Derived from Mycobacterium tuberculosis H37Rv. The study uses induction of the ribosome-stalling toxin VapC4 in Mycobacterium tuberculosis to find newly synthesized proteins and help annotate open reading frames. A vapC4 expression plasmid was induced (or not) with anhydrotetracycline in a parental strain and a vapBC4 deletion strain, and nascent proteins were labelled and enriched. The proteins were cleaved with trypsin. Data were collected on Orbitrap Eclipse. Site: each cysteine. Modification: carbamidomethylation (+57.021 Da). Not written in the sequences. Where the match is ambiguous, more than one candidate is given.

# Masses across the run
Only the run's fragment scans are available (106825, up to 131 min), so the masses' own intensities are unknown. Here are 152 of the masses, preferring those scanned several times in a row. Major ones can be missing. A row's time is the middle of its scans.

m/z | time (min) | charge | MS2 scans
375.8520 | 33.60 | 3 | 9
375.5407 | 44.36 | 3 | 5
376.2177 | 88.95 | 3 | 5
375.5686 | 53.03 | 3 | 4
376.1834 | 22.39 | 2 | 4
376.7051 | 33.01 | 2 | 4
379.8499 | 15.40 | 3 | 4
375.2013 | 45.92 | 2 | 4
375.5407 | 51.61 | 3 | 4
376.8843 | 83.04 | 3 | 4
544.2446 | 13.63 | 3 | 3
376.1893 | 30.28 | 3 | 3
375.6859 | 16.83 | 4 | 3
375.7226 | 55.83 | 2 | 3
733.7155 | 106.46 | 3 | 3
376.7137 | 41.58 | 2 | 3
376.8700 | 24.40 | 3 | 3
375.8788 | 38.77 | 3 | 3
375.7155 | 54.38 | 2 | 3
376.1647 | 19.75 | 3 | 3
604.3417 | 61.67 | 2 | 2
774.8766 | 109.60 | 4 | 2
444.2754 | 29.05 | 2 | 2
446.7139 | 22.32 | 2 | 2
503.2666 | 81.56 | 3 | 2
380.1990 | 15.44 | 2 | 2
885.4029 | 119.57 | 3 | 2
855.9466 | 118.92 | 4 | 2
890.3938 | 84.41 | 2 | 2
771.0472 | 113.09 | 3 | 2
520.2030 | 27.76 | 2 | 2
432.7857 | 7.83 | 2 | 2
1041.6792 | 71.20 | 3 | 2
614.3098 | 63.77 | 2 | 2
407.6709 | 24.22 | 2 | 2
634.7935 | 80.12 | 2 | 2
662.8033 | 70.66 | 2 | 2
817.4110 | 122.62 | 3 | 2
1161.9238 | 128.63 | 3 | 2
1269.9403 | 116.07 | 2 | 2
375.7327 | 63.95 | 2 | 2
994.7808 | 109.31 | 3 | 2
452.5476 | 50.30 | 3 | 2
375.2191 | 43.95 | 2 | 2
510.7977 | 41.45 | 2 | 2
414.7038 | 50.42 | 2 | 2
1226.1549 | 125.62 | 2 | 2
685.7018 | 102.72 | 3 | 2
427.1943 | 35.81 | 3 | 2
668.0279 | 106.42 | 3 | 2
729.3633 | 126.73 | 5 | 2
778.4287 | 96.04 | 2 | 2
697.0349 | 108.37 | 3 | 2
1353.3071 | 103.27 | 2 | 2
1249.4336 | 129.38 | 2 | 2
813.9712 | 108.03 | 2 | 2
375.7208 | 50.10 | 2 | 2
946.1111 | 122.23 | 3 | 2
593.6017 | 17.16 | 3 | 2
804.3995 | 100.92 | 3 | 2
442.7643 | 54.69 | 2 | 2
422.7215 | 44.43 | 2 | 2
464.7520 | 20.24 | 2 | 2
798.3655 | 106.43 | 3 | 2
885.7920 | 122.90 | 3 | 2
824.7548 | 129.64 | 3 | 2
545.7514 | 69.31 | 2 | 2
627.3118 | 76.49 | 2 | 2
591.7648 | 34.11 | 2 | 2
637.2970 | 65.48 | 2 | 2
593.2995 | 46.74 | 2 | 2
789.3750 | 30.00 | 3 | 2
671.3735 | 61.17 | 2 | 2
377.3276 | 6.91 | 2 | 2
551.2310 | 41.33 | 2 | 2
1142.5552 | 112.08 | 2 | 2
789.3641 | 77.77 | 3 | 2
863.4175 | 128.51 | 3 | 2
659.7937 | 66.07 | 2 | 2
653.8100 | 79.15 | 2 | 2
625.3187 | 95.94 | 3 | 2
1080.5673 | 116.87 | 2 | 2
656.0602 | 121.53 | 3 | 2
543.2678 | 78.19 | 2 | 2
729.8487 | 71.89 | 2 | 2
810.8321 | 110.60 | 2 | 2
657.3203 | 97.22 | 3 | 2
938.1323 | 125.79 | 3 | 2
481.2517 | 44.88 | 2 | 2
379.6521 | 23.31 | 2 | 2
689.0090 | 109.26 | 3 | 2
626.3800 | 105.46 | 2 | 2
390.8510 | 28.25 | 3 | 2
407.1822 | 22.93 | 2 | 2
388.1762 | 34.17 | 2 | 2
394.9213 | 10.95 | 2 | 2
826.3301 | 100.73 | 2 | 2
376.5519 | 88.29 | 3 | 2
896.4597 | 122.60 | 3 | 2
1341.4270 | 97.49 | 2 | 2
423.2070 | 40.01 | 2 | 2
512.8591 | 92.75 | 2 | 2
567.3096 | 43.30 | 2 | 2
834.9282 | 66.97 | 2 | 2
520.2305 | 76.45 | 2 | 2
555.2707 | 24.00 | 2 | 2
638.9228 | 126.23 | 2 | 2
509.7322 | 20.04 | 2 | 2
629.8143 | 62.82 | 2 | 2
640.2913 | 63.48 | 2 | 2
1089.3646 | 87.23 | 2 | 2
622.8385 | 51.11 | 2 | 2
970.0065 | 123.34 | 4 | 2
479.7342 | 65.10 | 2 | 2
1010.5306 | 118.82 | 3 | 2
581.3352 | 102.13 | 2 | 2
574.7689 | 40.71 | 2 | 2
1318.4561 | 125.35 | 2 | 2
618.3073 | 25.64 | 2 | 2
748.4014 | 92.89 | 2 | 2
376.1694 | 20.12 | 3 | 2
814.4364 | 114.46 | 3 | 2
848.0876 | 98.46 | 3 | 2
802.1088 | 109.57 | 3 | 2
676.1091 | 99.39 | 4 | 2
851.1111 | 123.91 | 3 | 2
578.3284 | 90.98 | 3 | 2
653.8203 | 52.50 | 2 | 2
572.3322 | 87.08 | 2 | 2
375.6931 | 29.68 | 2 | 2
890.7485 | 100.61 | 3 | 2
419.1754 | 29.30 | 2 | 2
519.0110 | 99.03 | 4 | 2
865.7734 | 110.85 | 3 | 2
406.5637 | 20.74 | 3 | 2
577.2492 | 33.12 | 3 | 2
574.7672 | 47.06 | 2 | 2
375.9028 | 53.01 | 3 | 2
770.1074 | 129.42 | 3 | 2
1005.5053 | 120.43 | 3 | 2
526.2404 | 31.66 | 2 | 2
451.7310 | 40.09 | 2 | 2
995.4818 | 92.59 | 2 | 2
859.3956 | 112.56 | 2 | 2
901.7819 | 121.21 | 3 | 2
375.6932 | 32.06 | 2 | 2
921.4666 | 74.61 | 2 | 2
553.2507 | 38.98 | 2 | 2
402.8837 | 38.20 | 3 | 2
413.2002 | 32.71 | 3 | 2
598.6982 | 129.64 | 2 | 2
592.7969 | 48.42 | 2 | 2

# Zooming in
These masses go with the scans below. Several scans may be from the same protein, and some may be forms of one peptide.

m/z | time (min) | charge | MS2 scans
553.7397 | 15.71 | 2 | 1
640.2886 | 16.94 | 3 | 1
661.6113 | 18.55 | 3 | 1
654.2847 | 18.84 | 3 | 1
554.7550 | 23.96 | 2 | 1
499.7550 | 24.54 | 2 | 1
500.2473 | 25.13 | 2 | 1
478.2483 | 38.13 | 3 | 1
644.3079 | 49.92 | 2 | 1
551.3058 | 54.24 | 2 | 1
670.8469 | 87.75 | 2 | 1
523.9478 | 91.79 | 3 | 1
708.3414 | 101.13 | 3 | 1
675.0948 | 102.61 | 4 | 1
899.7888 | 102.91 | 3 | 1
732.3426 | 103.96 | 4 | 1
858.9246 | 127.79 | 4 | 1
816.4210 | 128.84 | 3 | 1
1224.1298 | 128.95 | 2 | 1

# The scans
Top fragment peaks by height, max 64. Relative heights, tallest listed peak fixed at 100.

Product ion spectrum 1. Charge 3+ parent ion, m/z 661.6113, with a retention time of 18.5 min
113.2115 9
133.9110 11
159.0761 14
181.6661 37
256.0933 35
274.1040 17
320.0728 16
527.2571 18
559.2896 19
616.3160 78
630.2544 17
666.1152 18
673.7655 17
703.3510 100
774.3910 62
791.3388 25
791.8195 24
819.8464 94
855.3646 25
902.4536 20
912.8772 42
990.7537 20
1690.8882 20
Candidate: GTDAGGDQGGDQQASGGQQAR, carrying a sodium ion in place of a proton (+21.982 Da) at an undetermined site
Probability correct: 0.40
Protein: Transcription termination factor Rho (rho, P9WHF3), if the peptide is right
Fragment ions: y5+ (559.2896) | y6+ (616.3160) | y7+ (703.3510) | y8+ (774.3910) | y9+ (902.4536) | y16++ (791.3388) | y17++ (819.8464) | y18++ (855.3646) | y19++ (912.8772) | b2+ (159.0761) | b3+ (274.1040) | b3-H2O+ (256.0933)

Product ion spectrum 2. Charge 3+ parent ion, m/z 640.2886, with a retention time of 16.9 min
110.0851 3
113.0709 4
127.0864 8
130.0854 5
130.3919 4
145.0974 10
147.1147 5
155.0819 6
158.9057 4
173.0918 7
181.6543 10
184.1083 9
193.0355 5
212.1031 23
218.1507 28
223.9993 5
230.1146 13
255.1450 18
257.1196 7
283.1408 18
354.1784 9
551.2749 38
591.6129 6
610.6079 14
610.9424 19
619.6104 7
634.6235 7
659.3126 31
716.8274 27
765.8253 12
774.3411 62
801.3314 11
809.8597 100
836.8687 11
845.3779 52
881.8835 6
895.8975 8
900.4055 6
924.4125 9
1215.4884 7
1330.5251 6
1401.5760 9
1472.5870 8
Candidate: AGTAADDTDNRQGGQQDAK
Probability correct: 0.99
Protein: Transcription termination factor Rho (rho, P9WHF3)
Fragment ions: y1+ (147.1147) | y2+ (218.1507) | y10++ (551.2749) | y12++ (659.3126) | y13++ (716.8274) | y14++ (774.3411) | y15++ (809.8597) | y16++ (845.3779) | y17++ (895.8975) | y18++ (924.4125) | b3+ (230.1146) | y1-NH3+ (130.0854) | y14-NH3++ (765.8253) | y16-NH3++ (836.8687) | b3-H2O+ (212.1031) | b4-H2O+ (283.1408) | b5-H2O+ (354.1784) | int(TA-CO) (145.0974) | int(TA-H2O) (155.0819) | int(TA) (173.0918)

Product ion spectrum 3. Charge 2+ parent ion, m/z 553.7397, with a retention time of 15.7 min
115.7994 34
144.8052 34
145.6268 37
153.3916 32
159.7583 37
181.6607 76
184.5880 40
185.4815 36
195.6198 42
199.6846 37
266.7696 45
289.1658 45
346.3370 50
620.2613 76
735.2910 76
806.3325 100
Candidate: AGTAADDTDNR
Probability correct: 0.90
Protein: Transcription termination factor Rho (rho, P9WHF3)
Fragment ions: y2+ (289.1658) | y5+ (620.2613) | y6+ (735.2910) | y7+ (806.3325)

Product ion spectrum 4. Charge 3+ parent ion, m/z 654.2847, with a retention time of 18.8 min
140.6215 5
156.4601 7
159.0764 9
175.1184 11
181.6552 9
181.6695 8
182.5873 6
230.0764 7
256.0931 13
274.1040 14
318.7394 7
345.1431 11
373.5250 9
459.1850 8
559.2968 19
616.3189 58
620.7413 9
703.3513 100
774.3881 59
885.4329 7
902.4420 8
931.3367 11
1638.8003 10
Candidate: GTDAGGDQGGDQQASGGQQAR
Probability correct: 0.99
Protein: Transcription termination factor Rho (rho, P9WHF3)
Fragment ions: y1+ (175.1184) | y5+ (559.2968) | y6+ (616.3189) | y7+ (703.3513) | y8+ (774.3881) | y9+ (902.4420) | b2+ (159.0764) | b3+ (274.1040) | b4+ (345.1431) | b6+ (459.1850) | b11+ (931.3367) | b3-H2O+ (256.0931) | int(GGD) (230.0764)

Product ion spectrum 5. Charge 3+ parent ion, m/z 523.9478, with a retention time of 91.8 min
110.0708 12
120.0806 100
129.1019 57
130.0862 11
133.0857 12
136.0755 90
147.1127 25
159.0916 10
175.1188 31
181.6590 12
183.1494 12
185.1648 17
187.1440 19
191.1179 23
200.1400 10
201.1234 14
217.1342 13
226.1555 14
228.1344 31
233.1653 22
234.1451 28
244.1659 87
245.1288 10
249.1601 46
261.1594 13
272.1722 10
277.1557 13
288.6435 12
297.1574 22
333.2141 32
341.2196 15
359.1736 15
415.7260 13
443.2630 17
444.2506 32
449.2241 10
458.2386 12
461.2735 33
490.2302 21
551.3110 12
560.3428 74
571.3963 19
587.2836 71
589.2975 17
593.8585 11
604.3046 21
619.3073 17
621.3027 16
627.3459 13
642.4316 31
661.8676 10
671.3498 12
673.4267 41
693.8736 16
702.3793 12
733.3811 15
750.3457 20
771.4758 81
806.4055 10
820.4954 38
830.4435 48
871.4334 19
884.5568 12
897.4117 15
Candidate: TKNNYEFLVQVSK
Probability correct: 0.99
Protein: Transcription termination factor Rho (rho, P9WHF3)
Fragment ions: y1+ (147.1127) | y2+ (234.1451) | y3+ (333.2141) | y4+ (461.2735) | y5+ (560.3428) | y6+ (673.4267) | y7+ (820.4954) | b4+ (458.2386) | b5+ (621.3027) | b6+ (750.3457) | b7+ (897.4117) | y1-H2O+ (129.1019) | y1-NH3+ (130.0862) | y4-H2O+ (443.2630) | y4-NH3+ (444.2506) | int(LVQ) (341.2196) | immonium F (120.0806) | immonium Y (136.0755)
Looks chimeric with: YLEAGILIR, 2+, precursor 524.31. Ions: y1+ (175.1188) | b2+ (277.1557) | y5+ (571.3963) | y6+ (642.4316) | y7+ (771.4758) | y8+ (884.5568)

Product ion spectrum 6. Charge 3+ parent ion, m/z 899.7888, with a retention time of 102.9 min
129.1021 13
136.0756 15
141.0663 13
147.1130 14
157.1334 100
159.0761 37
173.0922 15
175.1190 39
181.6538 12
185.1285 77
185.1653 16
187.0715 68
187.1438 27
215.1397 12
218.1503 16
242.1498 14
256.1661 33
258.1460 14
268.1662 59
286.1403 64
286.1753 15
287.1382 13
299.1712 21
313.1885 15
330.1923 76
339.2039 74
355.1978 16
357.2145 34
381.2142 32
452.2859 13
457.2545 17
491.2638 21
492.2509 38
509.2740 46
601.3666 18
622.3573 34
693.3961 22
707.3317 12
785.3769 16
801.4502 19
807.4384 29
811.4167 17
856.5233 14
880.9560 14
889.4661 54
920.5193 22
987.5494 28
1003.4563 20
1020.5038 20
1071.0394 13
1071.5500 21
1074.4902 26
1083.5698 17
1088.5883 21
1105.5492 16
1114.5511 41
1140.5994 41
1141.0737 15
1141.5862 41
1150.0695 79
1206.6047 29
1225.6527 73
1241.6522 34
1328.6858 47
Candidate: GEVIASTFDRPPSDHTSVAELAIER
Probability correct: 0.99
Protein: Transcription termination factor Rho (rho, P9WHF3)
Fragment ions: y1+ (175.1190) | y5+ (601.3666) | y7+ (801.4502) | y9+ (987.5494) | y10+ (1088.5883) | y11+ (1225.6527) | y15++ (811.4167) | y16++ (889.4661) | y18++ (1020.5038) | y19++ (1071.0394) | y20++ (1114.5511) | y21++ (1150.0695) | y22++ (1206.6047) | b2+ (187.0715) | b3+ (286.1403) | b21++ (1105.5492) | b22++ (1141.0737) | y2-NH3+ (287.1382) | y16-NH3++ (880.9560) | b4-H2O+ (381.2142) | a2+ (159.0761) | a3+ (258.1460) | y19++ iso1 (1071.5500)
Looks chimeric with: AIATLSTGYLNALQYAK, 2+, precursor 899.49. Ions: y1+ (147.1130) | b2+ (185.1285) | y2+ (218.1503) | b3+ (256.1661) | b4+ (357.2145) | y4+ (509.2740) | y5+ (622.3573) | y6+ (693.3961) | y7+ (807.4384) | y8+ (920.5193) | y10+ (1140.5994) | y11+ (1241.6522) | y12+ (1328.6858)

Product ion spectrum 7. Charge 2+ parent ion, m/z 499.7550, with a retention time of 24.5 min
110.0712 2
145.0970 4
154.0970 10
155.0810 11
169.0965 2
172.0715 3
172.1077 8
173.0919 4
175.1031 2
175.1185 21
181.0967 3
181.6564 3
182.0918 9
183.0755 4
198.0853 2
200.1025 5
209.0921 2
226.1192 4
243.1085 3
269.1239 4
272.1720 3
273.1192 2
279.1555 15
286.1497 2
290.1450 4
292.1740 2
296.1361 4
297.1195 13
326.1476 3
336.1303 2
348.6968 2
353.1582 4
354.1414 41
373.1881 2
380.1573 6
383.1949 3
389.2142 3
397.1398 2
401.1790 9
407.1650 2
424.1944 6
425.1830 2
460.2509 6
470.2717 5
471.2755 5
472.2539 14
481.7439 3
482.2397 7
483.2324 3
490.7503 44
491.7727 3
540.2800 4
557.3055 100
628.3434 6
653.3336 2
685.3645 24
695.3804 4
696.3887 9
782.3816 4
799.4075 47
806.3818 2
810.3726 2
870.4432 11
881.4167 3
Candidate: QANGAPAVDR
Probability correct: 0.99
Protein: Transcription termination factor Rho (rho, P9WHF3)
Fragment ions: y1+ (175.1185) | y2+ (290.1450) | y3+ (389.2142) | y4+ (460.2509) | y5+ (557.3055) | y5++ (279.1555) | y6+ (628.3434) | y7+ (685.3645) | y8+ (799.4075) | y9+ (870.4432) | b2+ (200.1025) | y2-NH3+ (273.1192) | y5-NH3+ (540.2800) | y8-NH3+ (782.3816) | b2-H2O+ (182.0918) | b2-NH3+ (183.0755) | b3-H2O+ (296.1361) | b3-NH3+ (297.1195) | b4-H2O+ (353.1582) | b4-NH3+ (354.1414) | b5-H2O+ (424.1944) | b5-NH3+ (425.1830) | b9-H2O+ (806.3818) | a2+ (172.1077) | a3+ (286.1497) | p-H2O++ (490.7503) | int(AP) (169.0965) | int(NG) (172.0715) | int(GAP) (226.1192) | int(ANG) (243.1085) | int(PAVD) (383.1949)

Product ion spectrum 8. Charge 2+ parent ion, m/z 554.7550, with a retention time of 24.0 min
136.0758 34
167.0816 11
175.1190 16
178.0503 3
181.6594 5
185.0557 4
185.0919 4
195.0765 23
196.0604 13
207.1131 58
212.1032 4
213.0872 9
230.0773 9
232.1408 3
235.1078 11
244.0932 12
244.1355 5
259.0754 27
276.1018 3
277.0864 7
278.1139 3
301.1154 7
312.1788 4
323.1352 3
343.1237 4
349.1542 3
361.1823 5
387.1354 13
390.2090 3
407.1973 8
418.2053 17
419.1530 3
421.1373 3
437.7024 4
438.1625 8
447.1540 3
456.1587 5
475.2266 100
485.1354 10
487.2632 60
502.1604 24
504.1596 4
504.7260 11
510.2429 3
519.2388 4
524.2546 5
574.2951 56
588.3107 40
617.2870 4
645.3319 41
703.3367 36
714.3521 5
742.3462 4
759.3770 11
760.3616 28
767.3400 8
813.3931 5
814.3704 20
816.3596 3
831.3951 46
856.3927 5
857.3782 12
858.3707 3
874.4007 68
Candidate: AYNN[Deamidated]ASPASGR
Probability correct: 0.90
Alternatives: AYN[Deamidated]NASPASGR 0.05
Protein: Transcription termination factor Rho (rho, P9WHF3)
Fragment ions (best match): y1+ (175.1190) | y2+ (232.1408) | y4+ (390.2090) | y5+ (487.2632) | y5++ (244.1355) | y6+ (574.2951) | y7+ (645.3319) | y8+ (760.3616) | y9+ (874.4007) | y9++ (437.7024) | y10++ (519.2388) | b2+ (235.1078) | b3+ (349.1542) | y8-H2O+ (742.3462) | y9-H2O+ (856.3927) | y9-NH3+ (857.3782) | b4-NH3+ (447.1540) | a2+ (207.1131) | int(SP-H2O) (167.0816) | int(SP) (185.0919) | int(NN[Deamidated]) (230.0773) | int(YN) (278.1139) | int(NN[Deamidated]A) (301.1154) | immonium Y (136.0758)

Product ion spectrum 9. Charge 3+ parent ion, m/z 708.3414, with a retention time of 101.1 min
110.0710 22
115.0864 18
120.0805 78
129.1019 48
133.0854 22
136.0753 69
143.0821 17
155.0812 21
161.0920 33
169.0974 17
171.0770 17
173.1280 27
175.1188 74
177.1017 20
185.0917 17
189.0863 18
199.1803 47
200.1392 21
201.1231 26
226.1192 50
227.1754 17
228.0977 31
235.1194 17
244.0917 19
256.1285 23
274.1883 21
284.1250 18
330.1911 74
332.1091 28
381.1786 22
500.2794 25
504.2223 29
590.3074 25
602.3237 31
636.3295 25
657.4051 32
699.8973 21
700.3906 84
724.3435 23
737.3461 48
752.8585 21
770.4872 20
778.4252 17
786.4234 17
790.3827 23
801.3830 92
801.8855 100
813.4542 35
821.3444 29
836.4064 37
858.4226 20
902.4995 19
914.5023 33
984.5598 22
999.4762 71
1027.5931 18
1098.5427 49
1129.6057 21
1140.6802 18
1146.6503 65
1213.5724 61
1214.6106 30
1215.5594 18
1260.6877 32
Candidate: TSGYLPGPHDVYVSMNMVR
Probability correct: 0.99
Protein: Transcription termination factor Rho (rho, P9WHF3)
Fragment ions: y1+ (175.1188) | y2+ (274.1883) | y6+ (737.3461) | y7+ (836.4064) | y8+ (999.4762) | y9+ (1098.5427) | y10+ (1213.5724) | y12++ (724.3435) | y13++ (752.8585) | y14++ (801.3830) | b2+ (189.0863) | b2-H2O+ (171.0770) | b3-H2O+ (228.0977) | a2+ (161.0920) | int(PGPHD) (504.2223) | immonium H (110.0710) | immonium Y (136.0753) | y14++ iso1 (801.8855)

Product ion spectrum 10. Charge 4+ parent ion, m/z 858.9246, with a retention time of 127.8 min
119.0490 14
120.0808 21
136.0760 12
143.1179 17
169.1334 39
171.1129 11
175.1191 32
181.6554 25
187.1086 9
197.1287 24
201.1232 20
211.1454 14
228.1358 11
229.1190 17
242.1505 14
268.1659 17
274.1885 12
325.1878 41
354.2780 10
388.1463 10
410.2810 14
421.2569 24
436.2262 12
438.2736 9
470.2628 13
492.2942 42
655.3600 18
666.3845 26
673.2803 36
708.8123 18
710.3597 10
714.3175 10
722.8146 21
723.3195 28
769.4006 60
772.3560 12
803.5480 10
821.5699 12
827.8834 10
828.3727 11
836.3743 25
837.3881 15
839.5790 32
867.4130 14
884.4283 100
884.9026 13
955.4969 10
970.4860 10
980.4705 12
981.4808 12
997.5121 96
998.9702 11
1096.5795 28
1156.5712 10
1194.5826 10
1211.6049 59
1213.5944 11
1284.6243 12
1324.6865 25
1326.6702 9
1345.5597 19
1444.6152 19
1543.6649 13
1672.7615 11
Candidate: SGDGAEAELREDDVVQPVAGILDVLDNYAFVR
Probability correct: 0.90
Protein: Transcription termination factor Rho (rho, P9WHF3)
Fragment ions: y1+ (175.1191) | y2+ (274.1885) | y3+ (421.2569) | y4+ (492.2942) | y5+ (655.3600) | y6+ (769.4006) | y7+ (884.4283) | y8+ (997.5121) | y9+ (1096.5795) | y10+ (1211.6049) | y11+ (1324.6865) | b5+ (388.1463) | b13+ (1345.5597) | b13++ (673.2803) | b14+ (1444.6152) | b14++ (722.8146) | b15++ (772.3560) | b16++ (836.3743) | b17++ (884.9026) | y7-NH3+ (867.4130) | y10-NH3+ (1194.5826) | int(VA-CO) (143.1179) | int(PV-CO) (169.1334) | int(VA) (171.1129) | int(PV) (197.1287) | int(LD-CO) (201.1232) | int(VQ) (228.1358) | int(LD) (229.1190) | int(AGI) (242.1505) | int(PVA) (268.1659) | int(VQP) (325.1878) | int(PVAGI) (438.2736) | immonium F (120.0808) | immonium Y (136.0760) | b14++ iso1 (723.3195)

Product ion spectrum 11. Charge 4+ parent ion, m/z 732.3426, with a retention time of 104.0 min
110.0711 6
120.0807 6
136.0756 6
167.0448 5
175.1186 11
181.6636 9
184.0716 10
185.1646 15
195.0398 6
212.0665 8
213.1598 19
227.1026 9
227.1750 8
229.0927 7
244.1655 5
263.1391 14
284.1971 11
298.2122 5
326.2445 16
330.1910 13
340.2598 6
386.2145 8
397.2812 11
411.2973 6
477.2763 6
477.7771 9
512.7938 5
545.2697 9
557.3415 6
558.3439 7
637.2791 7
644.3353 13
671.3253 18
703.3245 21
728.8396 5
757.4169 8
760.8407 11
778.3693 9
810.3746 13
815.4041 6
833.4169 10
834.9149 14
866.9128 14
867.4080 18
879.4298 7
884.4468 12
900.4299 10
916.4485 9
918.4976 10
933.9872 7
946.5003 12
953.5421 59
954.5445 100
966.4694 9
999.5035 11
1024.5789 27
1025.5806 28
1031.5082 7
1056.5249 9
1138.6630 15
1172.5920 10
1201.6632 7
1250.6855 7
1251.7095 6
Candidate: NNPECHLMVVLVDERPEEVTDM[Oxidation]QR
Probability correct: 0.90
Protein: Transcription termination factor Rho (rho, P9WHF3)
Fragment ions: y1+ (175.1186) | y11++ (703.3245) | y12++ (760.8407) | y13++ (810.3746) | y14++ (866.9128) | y15++ (916.4485) | y16+++ (644.3353) | y17++ (1031.5082) | b2+ (229.0927) | y3-CH4SO+ (386.2145) | y11-CH4SO++ (671.3253) | y12-CH4SO++ (728.8396) | y13-CH4SO++ (778.3693) | y14-CH4SO++ (834.9149) | y15-CH4SO++ (884.4468) | y17-CH4SO++ (999.5035) | b2-NH3+ (212.0665) | immonium H (110.0711) | y14++ iso1 (867.4080)
Looks chimeric with: VLLLAPAVEPALTR, 2+, precursor 731.95. Ions: b2+ (213.1598) | b3+ (326.2445) | y5+ (557.3415) | y9+ (953.5421) | y10+ (1024.5789)

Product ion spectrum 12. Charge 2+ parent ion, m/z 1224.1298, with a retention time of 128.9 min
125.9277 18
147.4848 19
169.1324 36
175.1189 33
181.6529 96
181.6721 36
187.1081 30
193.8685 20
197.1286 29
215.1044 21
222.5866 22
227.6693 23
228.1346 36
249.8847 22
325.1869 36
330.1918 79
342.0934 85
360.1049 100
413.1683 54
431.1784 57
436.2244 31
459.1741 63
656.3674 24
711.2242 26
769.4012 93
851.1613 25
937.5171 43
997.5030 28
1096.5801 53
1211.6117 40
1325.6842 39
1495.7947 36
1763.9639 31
Relative to scan 10, this peptide measures about 985.42 Da lighter. Shared peaks include scan 10's y1+, y6+, y8+, y9+ and y10+.
Candidate: EDDVVQPVAGILDVLDNYAFVR
Probability correct: 0.90
Protein: Transcription termination factor Rho (rho, P9WHF3)
Fragment ions: y1+ (175.1189) | y6+ (769.4012) | y8+ (997.5030) | y9+ (1096.5801) | y10+ (1211.6117) | b3+ (360.1049) | b4+ (459.1741) | b3-H2O+ (342.0934) | a4+ (431.1784) | int(VAG) (228.1346) | int(VQP) (325.1869)

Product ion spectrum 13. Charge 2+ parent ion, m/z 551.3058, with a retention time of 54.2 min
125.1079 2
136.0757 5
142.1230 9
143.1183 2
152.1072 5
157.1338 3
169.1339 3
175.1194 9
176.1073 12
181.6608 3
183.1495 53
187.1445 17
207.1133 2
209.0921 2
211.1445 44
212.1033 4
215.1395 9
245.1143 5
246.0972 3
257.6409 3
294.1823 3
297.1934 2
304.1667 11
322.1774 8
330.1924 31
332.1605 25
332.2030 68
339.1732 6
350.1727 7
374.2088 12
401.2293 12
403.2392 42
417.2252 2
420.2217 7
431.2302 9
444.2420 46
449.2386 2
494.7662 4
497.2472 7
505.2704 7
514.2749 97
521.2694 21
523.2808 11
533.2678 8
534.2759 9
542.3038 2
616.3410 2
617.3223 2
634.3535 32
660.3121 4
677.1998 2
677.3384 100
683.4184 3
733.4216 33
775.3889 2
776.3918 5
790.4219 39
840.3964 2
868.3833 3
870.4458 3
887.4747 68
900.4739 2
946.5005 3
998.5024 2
Candidate: LTPLYPNQR
Probability correct: 0.99
Protein: Transcription termination factor Rho (rho, P9WHF3)
Fragment ions: y1+ (175.1194) | y3+ (417.2252) | y4+ (514.2749) | y4++ (257.6409) | y5+ (677.3384) | y5++ (339.1732) | y6+ (790.4219) | y7+ (887.4747) | y7++ (444.2420) | y8++ (494.7662) | b2+ (215.1395) | y4-NH3+ (497.2472) | y5-NH3+ (660.3121) | y7-NH3+ (870.4458) | b3-H2O+ (294.1823) | a2+ (187.1445) | p-H2O++ (542.3038) | int(PL-CO) (183.1495) | int(PL) (211.1445) | int(PN) (212.1033) | int(PLY) (374.2088) | immonium Y (136.0757)

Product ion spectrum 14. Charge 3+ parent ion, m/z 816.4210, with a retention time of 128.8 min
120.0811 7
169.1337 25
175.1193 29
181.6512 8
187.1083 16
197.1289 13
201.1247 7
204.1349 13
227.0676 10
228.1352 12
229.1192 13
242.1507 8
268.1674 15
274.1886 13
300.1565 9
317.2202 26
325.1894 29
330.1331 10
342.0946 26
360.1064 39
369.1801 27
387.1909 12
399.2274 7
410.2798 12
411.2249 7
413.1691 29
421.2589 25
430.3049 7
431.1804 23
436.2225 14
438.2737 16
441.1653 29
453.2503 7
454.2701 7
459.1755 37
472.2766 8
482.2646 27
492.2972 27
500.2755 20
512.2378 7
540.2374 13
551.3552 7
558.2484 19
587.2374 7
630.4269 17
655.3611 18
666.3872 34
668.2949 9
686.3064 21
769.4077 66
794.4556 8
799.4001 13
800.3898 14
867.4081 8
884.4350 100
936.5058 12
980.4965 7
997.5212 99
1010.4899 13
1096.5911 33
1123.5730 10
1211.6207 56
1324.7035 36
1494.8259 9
Same neutral mass as scan 12, at another charge and at about the same time. Recurring here: scan 12's b3+, b4+, y1+, y6+, y8+, y9+ and y10+.
Candidate: EDDVVQPVAGILDVLDNYAFVR
Probability correct: 0.99
Protein: Transcription termination factor Rho (rho, P9WHF3)
Fragment ions: y1+ (175.1193) | y2+ (274.1886) | y3+ (421.2589) | y4+ (492.2972) | y5+ (655.3611) | y6+ (769.4077) | y7+ (884.4350) | y8+ (997.5212) | y9+ (1096.5911) | y10+ (1211.6207) | y11+ (1324.7035) | b3+ (360.1064) | b4+ (459.1755) | b5+ (558.2484) | b6+ (686.3064) | b10+ (1010.4899) | b11+ (1123.5730) | y7-NH3+ (867.4081) | y8-NH3+ (980.4965) | y17-H2O++ (936.5058) | b2-H2O+ (227.0676) | b3-H2O+ (342.0946) | b4-H2O+ (441.1653) | b5-H2O+ (540.2374) | b6-H2O+ (668.2949) | a4+ (431.1804) | int(PV-CO) (169.1337) | int(PV) (197.1289) | int(LD-CO) (201.1247) | int(VQ) (228.1352) | int(LD) (229.1192) | int(AGI) (242.1507) | int(PVA) (268.1674) | int(VQP) (325.1894) | int(DDV) (330.1331) | int(GILD) (399.2274) | int(PVAGI) (438.2737) | immonium F (120.0811)

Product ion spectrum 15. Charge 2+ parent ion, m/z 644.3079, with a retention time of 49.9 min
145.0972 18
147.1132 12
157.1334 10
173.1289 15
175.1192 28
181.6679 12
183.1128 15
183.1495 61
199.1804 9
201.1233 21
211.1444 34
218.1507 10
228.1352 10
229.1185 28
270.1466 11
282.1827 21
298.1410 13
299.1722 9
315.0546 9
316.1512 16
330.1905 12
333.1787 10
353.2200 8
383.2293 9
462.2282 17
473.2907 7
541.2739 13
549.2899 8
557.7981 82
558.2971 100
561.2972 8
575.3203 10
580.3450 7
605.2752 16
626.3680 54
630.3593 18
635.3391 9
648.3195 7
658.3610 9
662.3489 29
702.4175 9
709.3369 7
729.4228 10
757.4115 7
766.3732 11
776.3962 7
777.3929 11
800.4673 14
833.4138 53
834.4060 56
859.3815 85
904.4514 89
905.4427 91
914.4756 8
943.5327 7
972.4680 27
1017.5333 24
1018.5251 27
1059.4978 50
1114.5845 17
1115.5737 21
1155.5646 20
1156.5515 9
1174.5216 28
Candidate: LDSIN[Ammonia-loss]GGSVEDAK
Probability correct: 0.70
Protein: Transcription termination factor Rho (rho, P9WHF3), if the peptide is right
Fragment ions: y1+ (147.1132) | y2+ (218.1507) | y3+ (333.1787) | y5+ (561.2972) | y6+ (648.3195) | y9+ (859.3815) | y10+ (972.4680) | y11+ (1059.4978) | y12+ (1174.5216) | b2+ (229.1185) | b3+ (316.1512) | b3-H2O+ (298.1410) | a2+ (201.1233)

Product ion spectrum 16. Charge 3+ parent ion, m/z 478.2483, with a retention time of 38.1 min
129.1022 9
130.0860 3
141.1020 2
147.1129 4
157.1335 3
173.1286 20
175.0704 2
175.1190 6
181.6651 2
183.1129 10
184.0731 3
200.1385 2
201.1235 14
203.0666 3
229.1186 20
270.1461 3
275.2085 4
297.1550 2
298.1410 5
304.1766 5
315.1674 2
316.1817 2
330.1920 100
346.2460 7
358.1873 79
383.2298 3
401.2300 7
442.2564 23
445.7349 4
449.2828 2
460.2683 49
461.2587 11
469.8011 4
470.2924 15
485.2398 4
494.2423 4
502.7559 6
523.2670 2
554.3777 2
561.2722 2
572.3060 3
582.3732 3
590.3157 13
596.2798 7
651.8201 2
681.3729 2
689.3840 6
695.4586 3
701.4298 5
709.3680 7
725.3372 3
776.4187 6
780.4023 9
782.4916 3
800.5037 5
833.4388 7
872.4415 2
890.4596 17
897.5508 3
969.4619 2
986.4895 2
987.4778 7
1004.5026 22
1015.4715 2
Candidate: LDSINGGSVEDAKK
Probability correct: 0.99
Protein: Transcription termination factor Rho (rho, P9WHF3)
Fragment ions: y1+ (147.1129) | y2+ (275.2085) | y3+ (346.2460) | y5+ (590.3157) | y6+ (689.3840) | y7+ (776.4187) | y8+ (833.4388) | y9+ (890.4596) | y9++ (445.7349) | y10+ (1004.5026) | y10++ (502.7559) | b2+ (229.1186) | y1-H2O+ (129.1022) | y1-NH3+ (130.0860) | y5-H2O+ (572.3060) | y9-H2O+ (872.4415) | y10-H2O+ (986.4895) | y10-NH3+ (987.4778) | y10-NH3++ (494.2423) | y13-NH3++ (651.8201) | b3-H2O+ (298.1410) | a2+ (201.1235) | int(SIN-H2O) (297.1550) | int(SIN) (315.1674)
Looks chimeric with: RVVQVLSR, 2+, precursor 478.80. Ions: y1+ (175.1190) | b5+ (582.3732) | b6+ (695.4586) | y6+ (701.4298) | b7+ (782.4916) | y7+ (800.5037)

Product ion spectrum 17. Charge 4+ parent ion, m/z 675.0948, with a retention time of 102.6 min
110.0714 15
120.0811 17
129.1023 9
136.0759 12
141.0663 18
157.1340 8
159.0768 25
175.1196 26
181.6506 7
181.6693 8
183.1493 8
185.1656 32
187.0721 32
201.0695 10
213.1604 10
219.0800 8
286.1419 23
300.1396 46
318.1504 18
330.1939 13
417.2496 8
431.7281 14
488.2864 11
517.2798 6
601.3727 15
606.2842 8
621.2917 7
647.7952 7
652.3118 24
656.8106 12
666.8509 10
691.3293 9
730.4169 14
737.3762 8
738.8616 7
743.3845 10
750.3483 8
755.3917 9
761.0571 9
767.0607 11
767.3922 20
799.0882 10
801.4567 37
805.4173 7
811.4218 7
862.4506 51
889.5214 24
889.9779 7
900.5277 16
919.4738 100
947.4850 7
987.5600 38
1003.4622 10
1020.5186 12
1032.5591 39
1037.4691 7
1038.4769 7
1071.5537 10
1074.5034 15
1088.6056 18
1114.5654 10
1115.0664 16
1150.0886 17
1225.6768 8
Same neutral mass as scan 6, at another charge and at about the same time. Recurring here: scan 6's y7+, y9+, y10+, y11+, y15++, y18++, y20++ and y21++.
Candidate: GEVIASTFDRPPSDHTSVAELAIER
Probability correct: 0.99
Protein: Transcription termination factor Rho (rho, P9WHF3)
Fragment ions: y1+ (175.1196) | y3+ (417.2496) | y4+ (488.2864) | y5+ (601.3727) | y6+ (730.4169) | y7+ (801.4567) | y8+ (900.5277) | y9+ (987.5600) | y10+ (1088.6056) | y11+ (1225.6768) | y15++ (811.4218) | y18++ (1020.5186) | y20++ (1114.5654) | y20+++ (743.3845) | y21++ (1150.0886) | y21+++ (767.0607) | b2+ (187.0721) | b3+ (286.1419) | b8+ (805.4173) | b21+++ (737.3762) | b22+++ (761.0571) | a2+ (159.0768) | immonium H (110.0714) | immonium F (120.0811) | y21+++ iso1 (767.3922) | y20++ iso1 (1115.0664)
Looks chimeric with: MSVLGPLGESFGR, 2+, precursor 675.35. Ions: b2+ (219.0800) | b3+ (318.1504) | y6+ (652.3118) | y8+ (862.4506) | y9+ (919.4738) | y10+ (1032.5591)

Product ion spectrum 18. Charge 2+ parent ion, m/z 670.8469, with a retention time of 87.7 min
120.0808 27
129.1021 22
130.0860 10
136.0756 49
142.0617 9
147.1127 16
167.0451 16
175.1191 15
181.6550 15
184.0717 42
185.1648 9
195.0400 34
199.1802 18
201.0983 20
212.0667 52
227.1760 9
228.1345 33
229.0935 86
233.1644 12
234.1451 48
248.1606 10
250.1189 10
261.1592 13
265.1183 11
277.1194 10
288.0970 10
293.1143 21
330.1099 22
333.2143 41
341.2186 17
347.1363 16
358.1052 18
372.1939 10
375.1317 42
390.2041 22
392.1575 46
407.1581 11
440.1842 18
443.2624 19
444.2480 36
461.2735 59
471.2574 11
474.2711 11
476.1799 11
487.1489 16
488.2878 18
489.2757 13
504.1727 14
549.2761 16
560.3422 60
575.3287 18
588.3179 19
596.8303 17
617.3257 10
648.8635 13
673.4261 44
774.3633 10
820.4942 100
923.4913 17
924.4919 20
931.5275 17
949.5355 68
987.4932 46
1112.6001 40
Relative to scan 5, the neutral mass is about 229.14 Da lighter. The peaks in common include that scan's y1+, y2+, y3+, y4+, y5+, y6+ and y7+. Moved by the same mass: that scan's b4+ to 229.0935 (b2+ here), b5+ to 392.1575 (b3+ here).
Candidate: NNYEFLVQVSK
Probability correct: 0.99
Protein: Transcription termination factor Rho (rho, P9WHF3)
Fragment ions: y1+ (147.1127) | y2+ (234.1451) | y3+ (333.2143) | y4+ (461.2735) | y5+ (560.3422) | y6+ (673.4261) | y7+ (820.4942) | y8+ (949.5355) | y9+ (1112.6001) | b2+ (229.0935) | b3+ (392.1575) | y1-H2O+ (129.1021) | y1-NH3+ (130.0860) | y4-H2O+ (443.2624) | y4-NH3+ (444.2480) | y8-H2O+ (931.5275) | b2-NH3+ (212.0667) | b3-NH3+ (375.1317) | b4-NH3+ (504.1727) | a2+ (201.0983) | int(VQ) (228.1345) | int(FL-CO) (233.1644) | int(FL) (261.1592) | int(YE-CO) (265.1183) | int(EF) (277.1194) | int(YE) (293.1143) | int(LVQ) (341.2186) | int(EFL-H2O) (372.1939) | int(EFL) (390.2041) | int(NYE) (407.1581) | int(YEF) (440.1842) | int(FLVQ) (488.2878) | immonium F (120.0808) | immonium Y (136.0756)

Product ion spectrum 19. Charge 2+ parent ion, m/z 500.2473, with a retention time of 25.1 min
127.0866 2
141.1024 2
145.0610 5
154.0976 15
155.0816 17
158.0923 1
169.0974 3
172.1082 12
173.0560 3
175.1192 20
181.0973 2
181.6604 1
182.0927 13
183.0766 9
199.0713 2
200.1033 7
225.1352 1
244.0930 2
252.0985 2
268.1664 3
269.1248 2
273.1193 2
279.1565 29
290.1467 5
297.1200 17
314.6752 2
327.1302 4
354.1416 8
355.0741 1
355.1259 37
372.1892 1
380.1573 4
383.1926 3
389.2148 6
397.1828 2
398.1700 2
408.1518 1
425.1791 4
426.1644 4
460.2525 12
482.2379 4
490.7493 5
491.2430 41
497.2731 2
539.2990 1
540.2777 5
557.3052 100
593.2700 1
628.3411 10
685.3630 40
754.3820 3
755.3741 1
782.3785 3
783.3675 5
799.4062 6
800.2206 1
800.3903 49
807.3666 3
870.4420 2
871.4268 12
Relative to scan 7, the neutral mass is about 0.98 Da heavier. Shared peaks include that scan's y1+, y2+, y3+, y4+, y5+, y5++, y6+ and y7+. Moved by the same mass: that scan's y8+ to 800.3903, y9+ to 871.4268.
Candidate: QAN[Deamidated]GAPAVDR
Probability correct: 0.99
Protein: Transcription termination factor Rho (rho, P9WHF3)
Fragment ions: y1+ (175.1192) | y2+ (290.1467) | y3+ (389.2148) | y4+ (460.2525) | y5+ (557.3052) | y5++ (279.1565) | y6+ (628.3411) | y6++ (314.6752) | y7+ (685.3630) | y8+ (800.3903) | y9+ (871.4268) | b2+ (200.1033) | y1-NH3+ (158.0923) | y2-NH3+ (273.1193) | y3-NH3+ (372.1892) | y5-H2O+ (539.2990) | y5-NH3+ (540.2777) | y8-H2O+ (782.3785) | y8-NH3+ (783.3675) | b2-H2O+ (182.0927) | b2-NH3+ (183.0766) | b3-H2O+ (297.1200) | b4-H2O+ (354.1416) | b4-NH3+ (355.1259) | b5-H2O+ (425.1791) | b5-NH3+ (426.1644) | b7-H2O+ (593.2700) | b9-H2O+ (807.3666) | a2+ (172.1082) | p-H2O++ (491.2430) | int(AP-CO) (141.1024) | int(N[Deamidated]G-CO) (145.0610) | int(AP) (169.0974) | int(N[Deamidated]G) (173.0560) | int(AN[Deamidated]G) (244.0930) | int(PAV) (268.1664) | int(PAVD) (383.1926)

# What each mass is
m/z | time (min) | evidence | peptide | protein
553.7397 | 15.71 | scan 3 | AGTAADDTDNR | rho
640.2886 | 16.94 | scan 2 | AGTAADDTDNRQGGQQDAK | rho
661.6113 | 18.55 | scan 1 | GTDAGGDQGGDQQASGGQQAR, carrying a sodium ion in place of a proton (+21.982 Da) at an undetermined site (only a guess) | rho, if the peptide is right
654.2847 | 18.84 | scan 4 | GTDAGGDQGGDQQASGGQQAR | rho
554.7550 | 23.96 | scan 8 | AYNN[Deamidated]ASPASGR (site uncertain) | rho
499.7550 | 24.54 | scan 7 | QANGAPAVDR | rho
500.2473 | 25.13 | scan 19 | QAN[Deamidated]GAPAVDR | rho
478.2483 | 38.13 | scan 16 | LDSINGGSVEDAKK | rho
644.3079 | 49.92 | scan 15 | LDSIN[Ammonia-loss]GGSVEDAK (uncertain) | rho, if the peptide is right
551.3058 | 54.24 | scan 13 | LTPLYPNQR | rho
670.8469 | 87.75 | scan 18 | NNYEFLVQVSK | rho
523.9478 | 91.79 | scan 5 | TKNNYEFLVQVSK | rho
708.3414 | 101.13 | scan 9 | TSGYLPGPHDVYVSMNMVR | rho
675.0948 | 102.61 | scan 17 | GEVIASTFDRPPSDHTSVAELAIER | rho
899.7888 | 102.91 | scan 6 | GEVIASTFDRPPSDHTSVAELAIER | rho
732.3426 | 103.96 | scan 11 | NNPECHLMVVLVDERPEEVTDM[Oxidation]QR | rho
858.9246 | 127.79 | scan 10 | SGDGAEAELREDDVVQPVAGILDVLDNYAFVR | rho
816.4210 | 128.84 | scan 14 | EDDVVQPVAGILDVLDNYAFVR | rho
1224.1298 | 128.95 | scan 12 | EDDVVQPVAGILDVLDNYAFVR | rho

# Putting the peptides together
- Scans 2, 3, 4, 5, 6, 7, 8, 9, 10, 11, 12, 13, 14, 16, 17, 18 and 19: 14 peptides of Transcription termination factor Rho (rho, P9WHF3). These scans cover residues 75-84, 140-158, 163-183, 209-259, 294-307, 314-322, 373-396, 400-424, 448-458 and 581-593 of its 602 residues. Scans 1 and 15 may belong here too.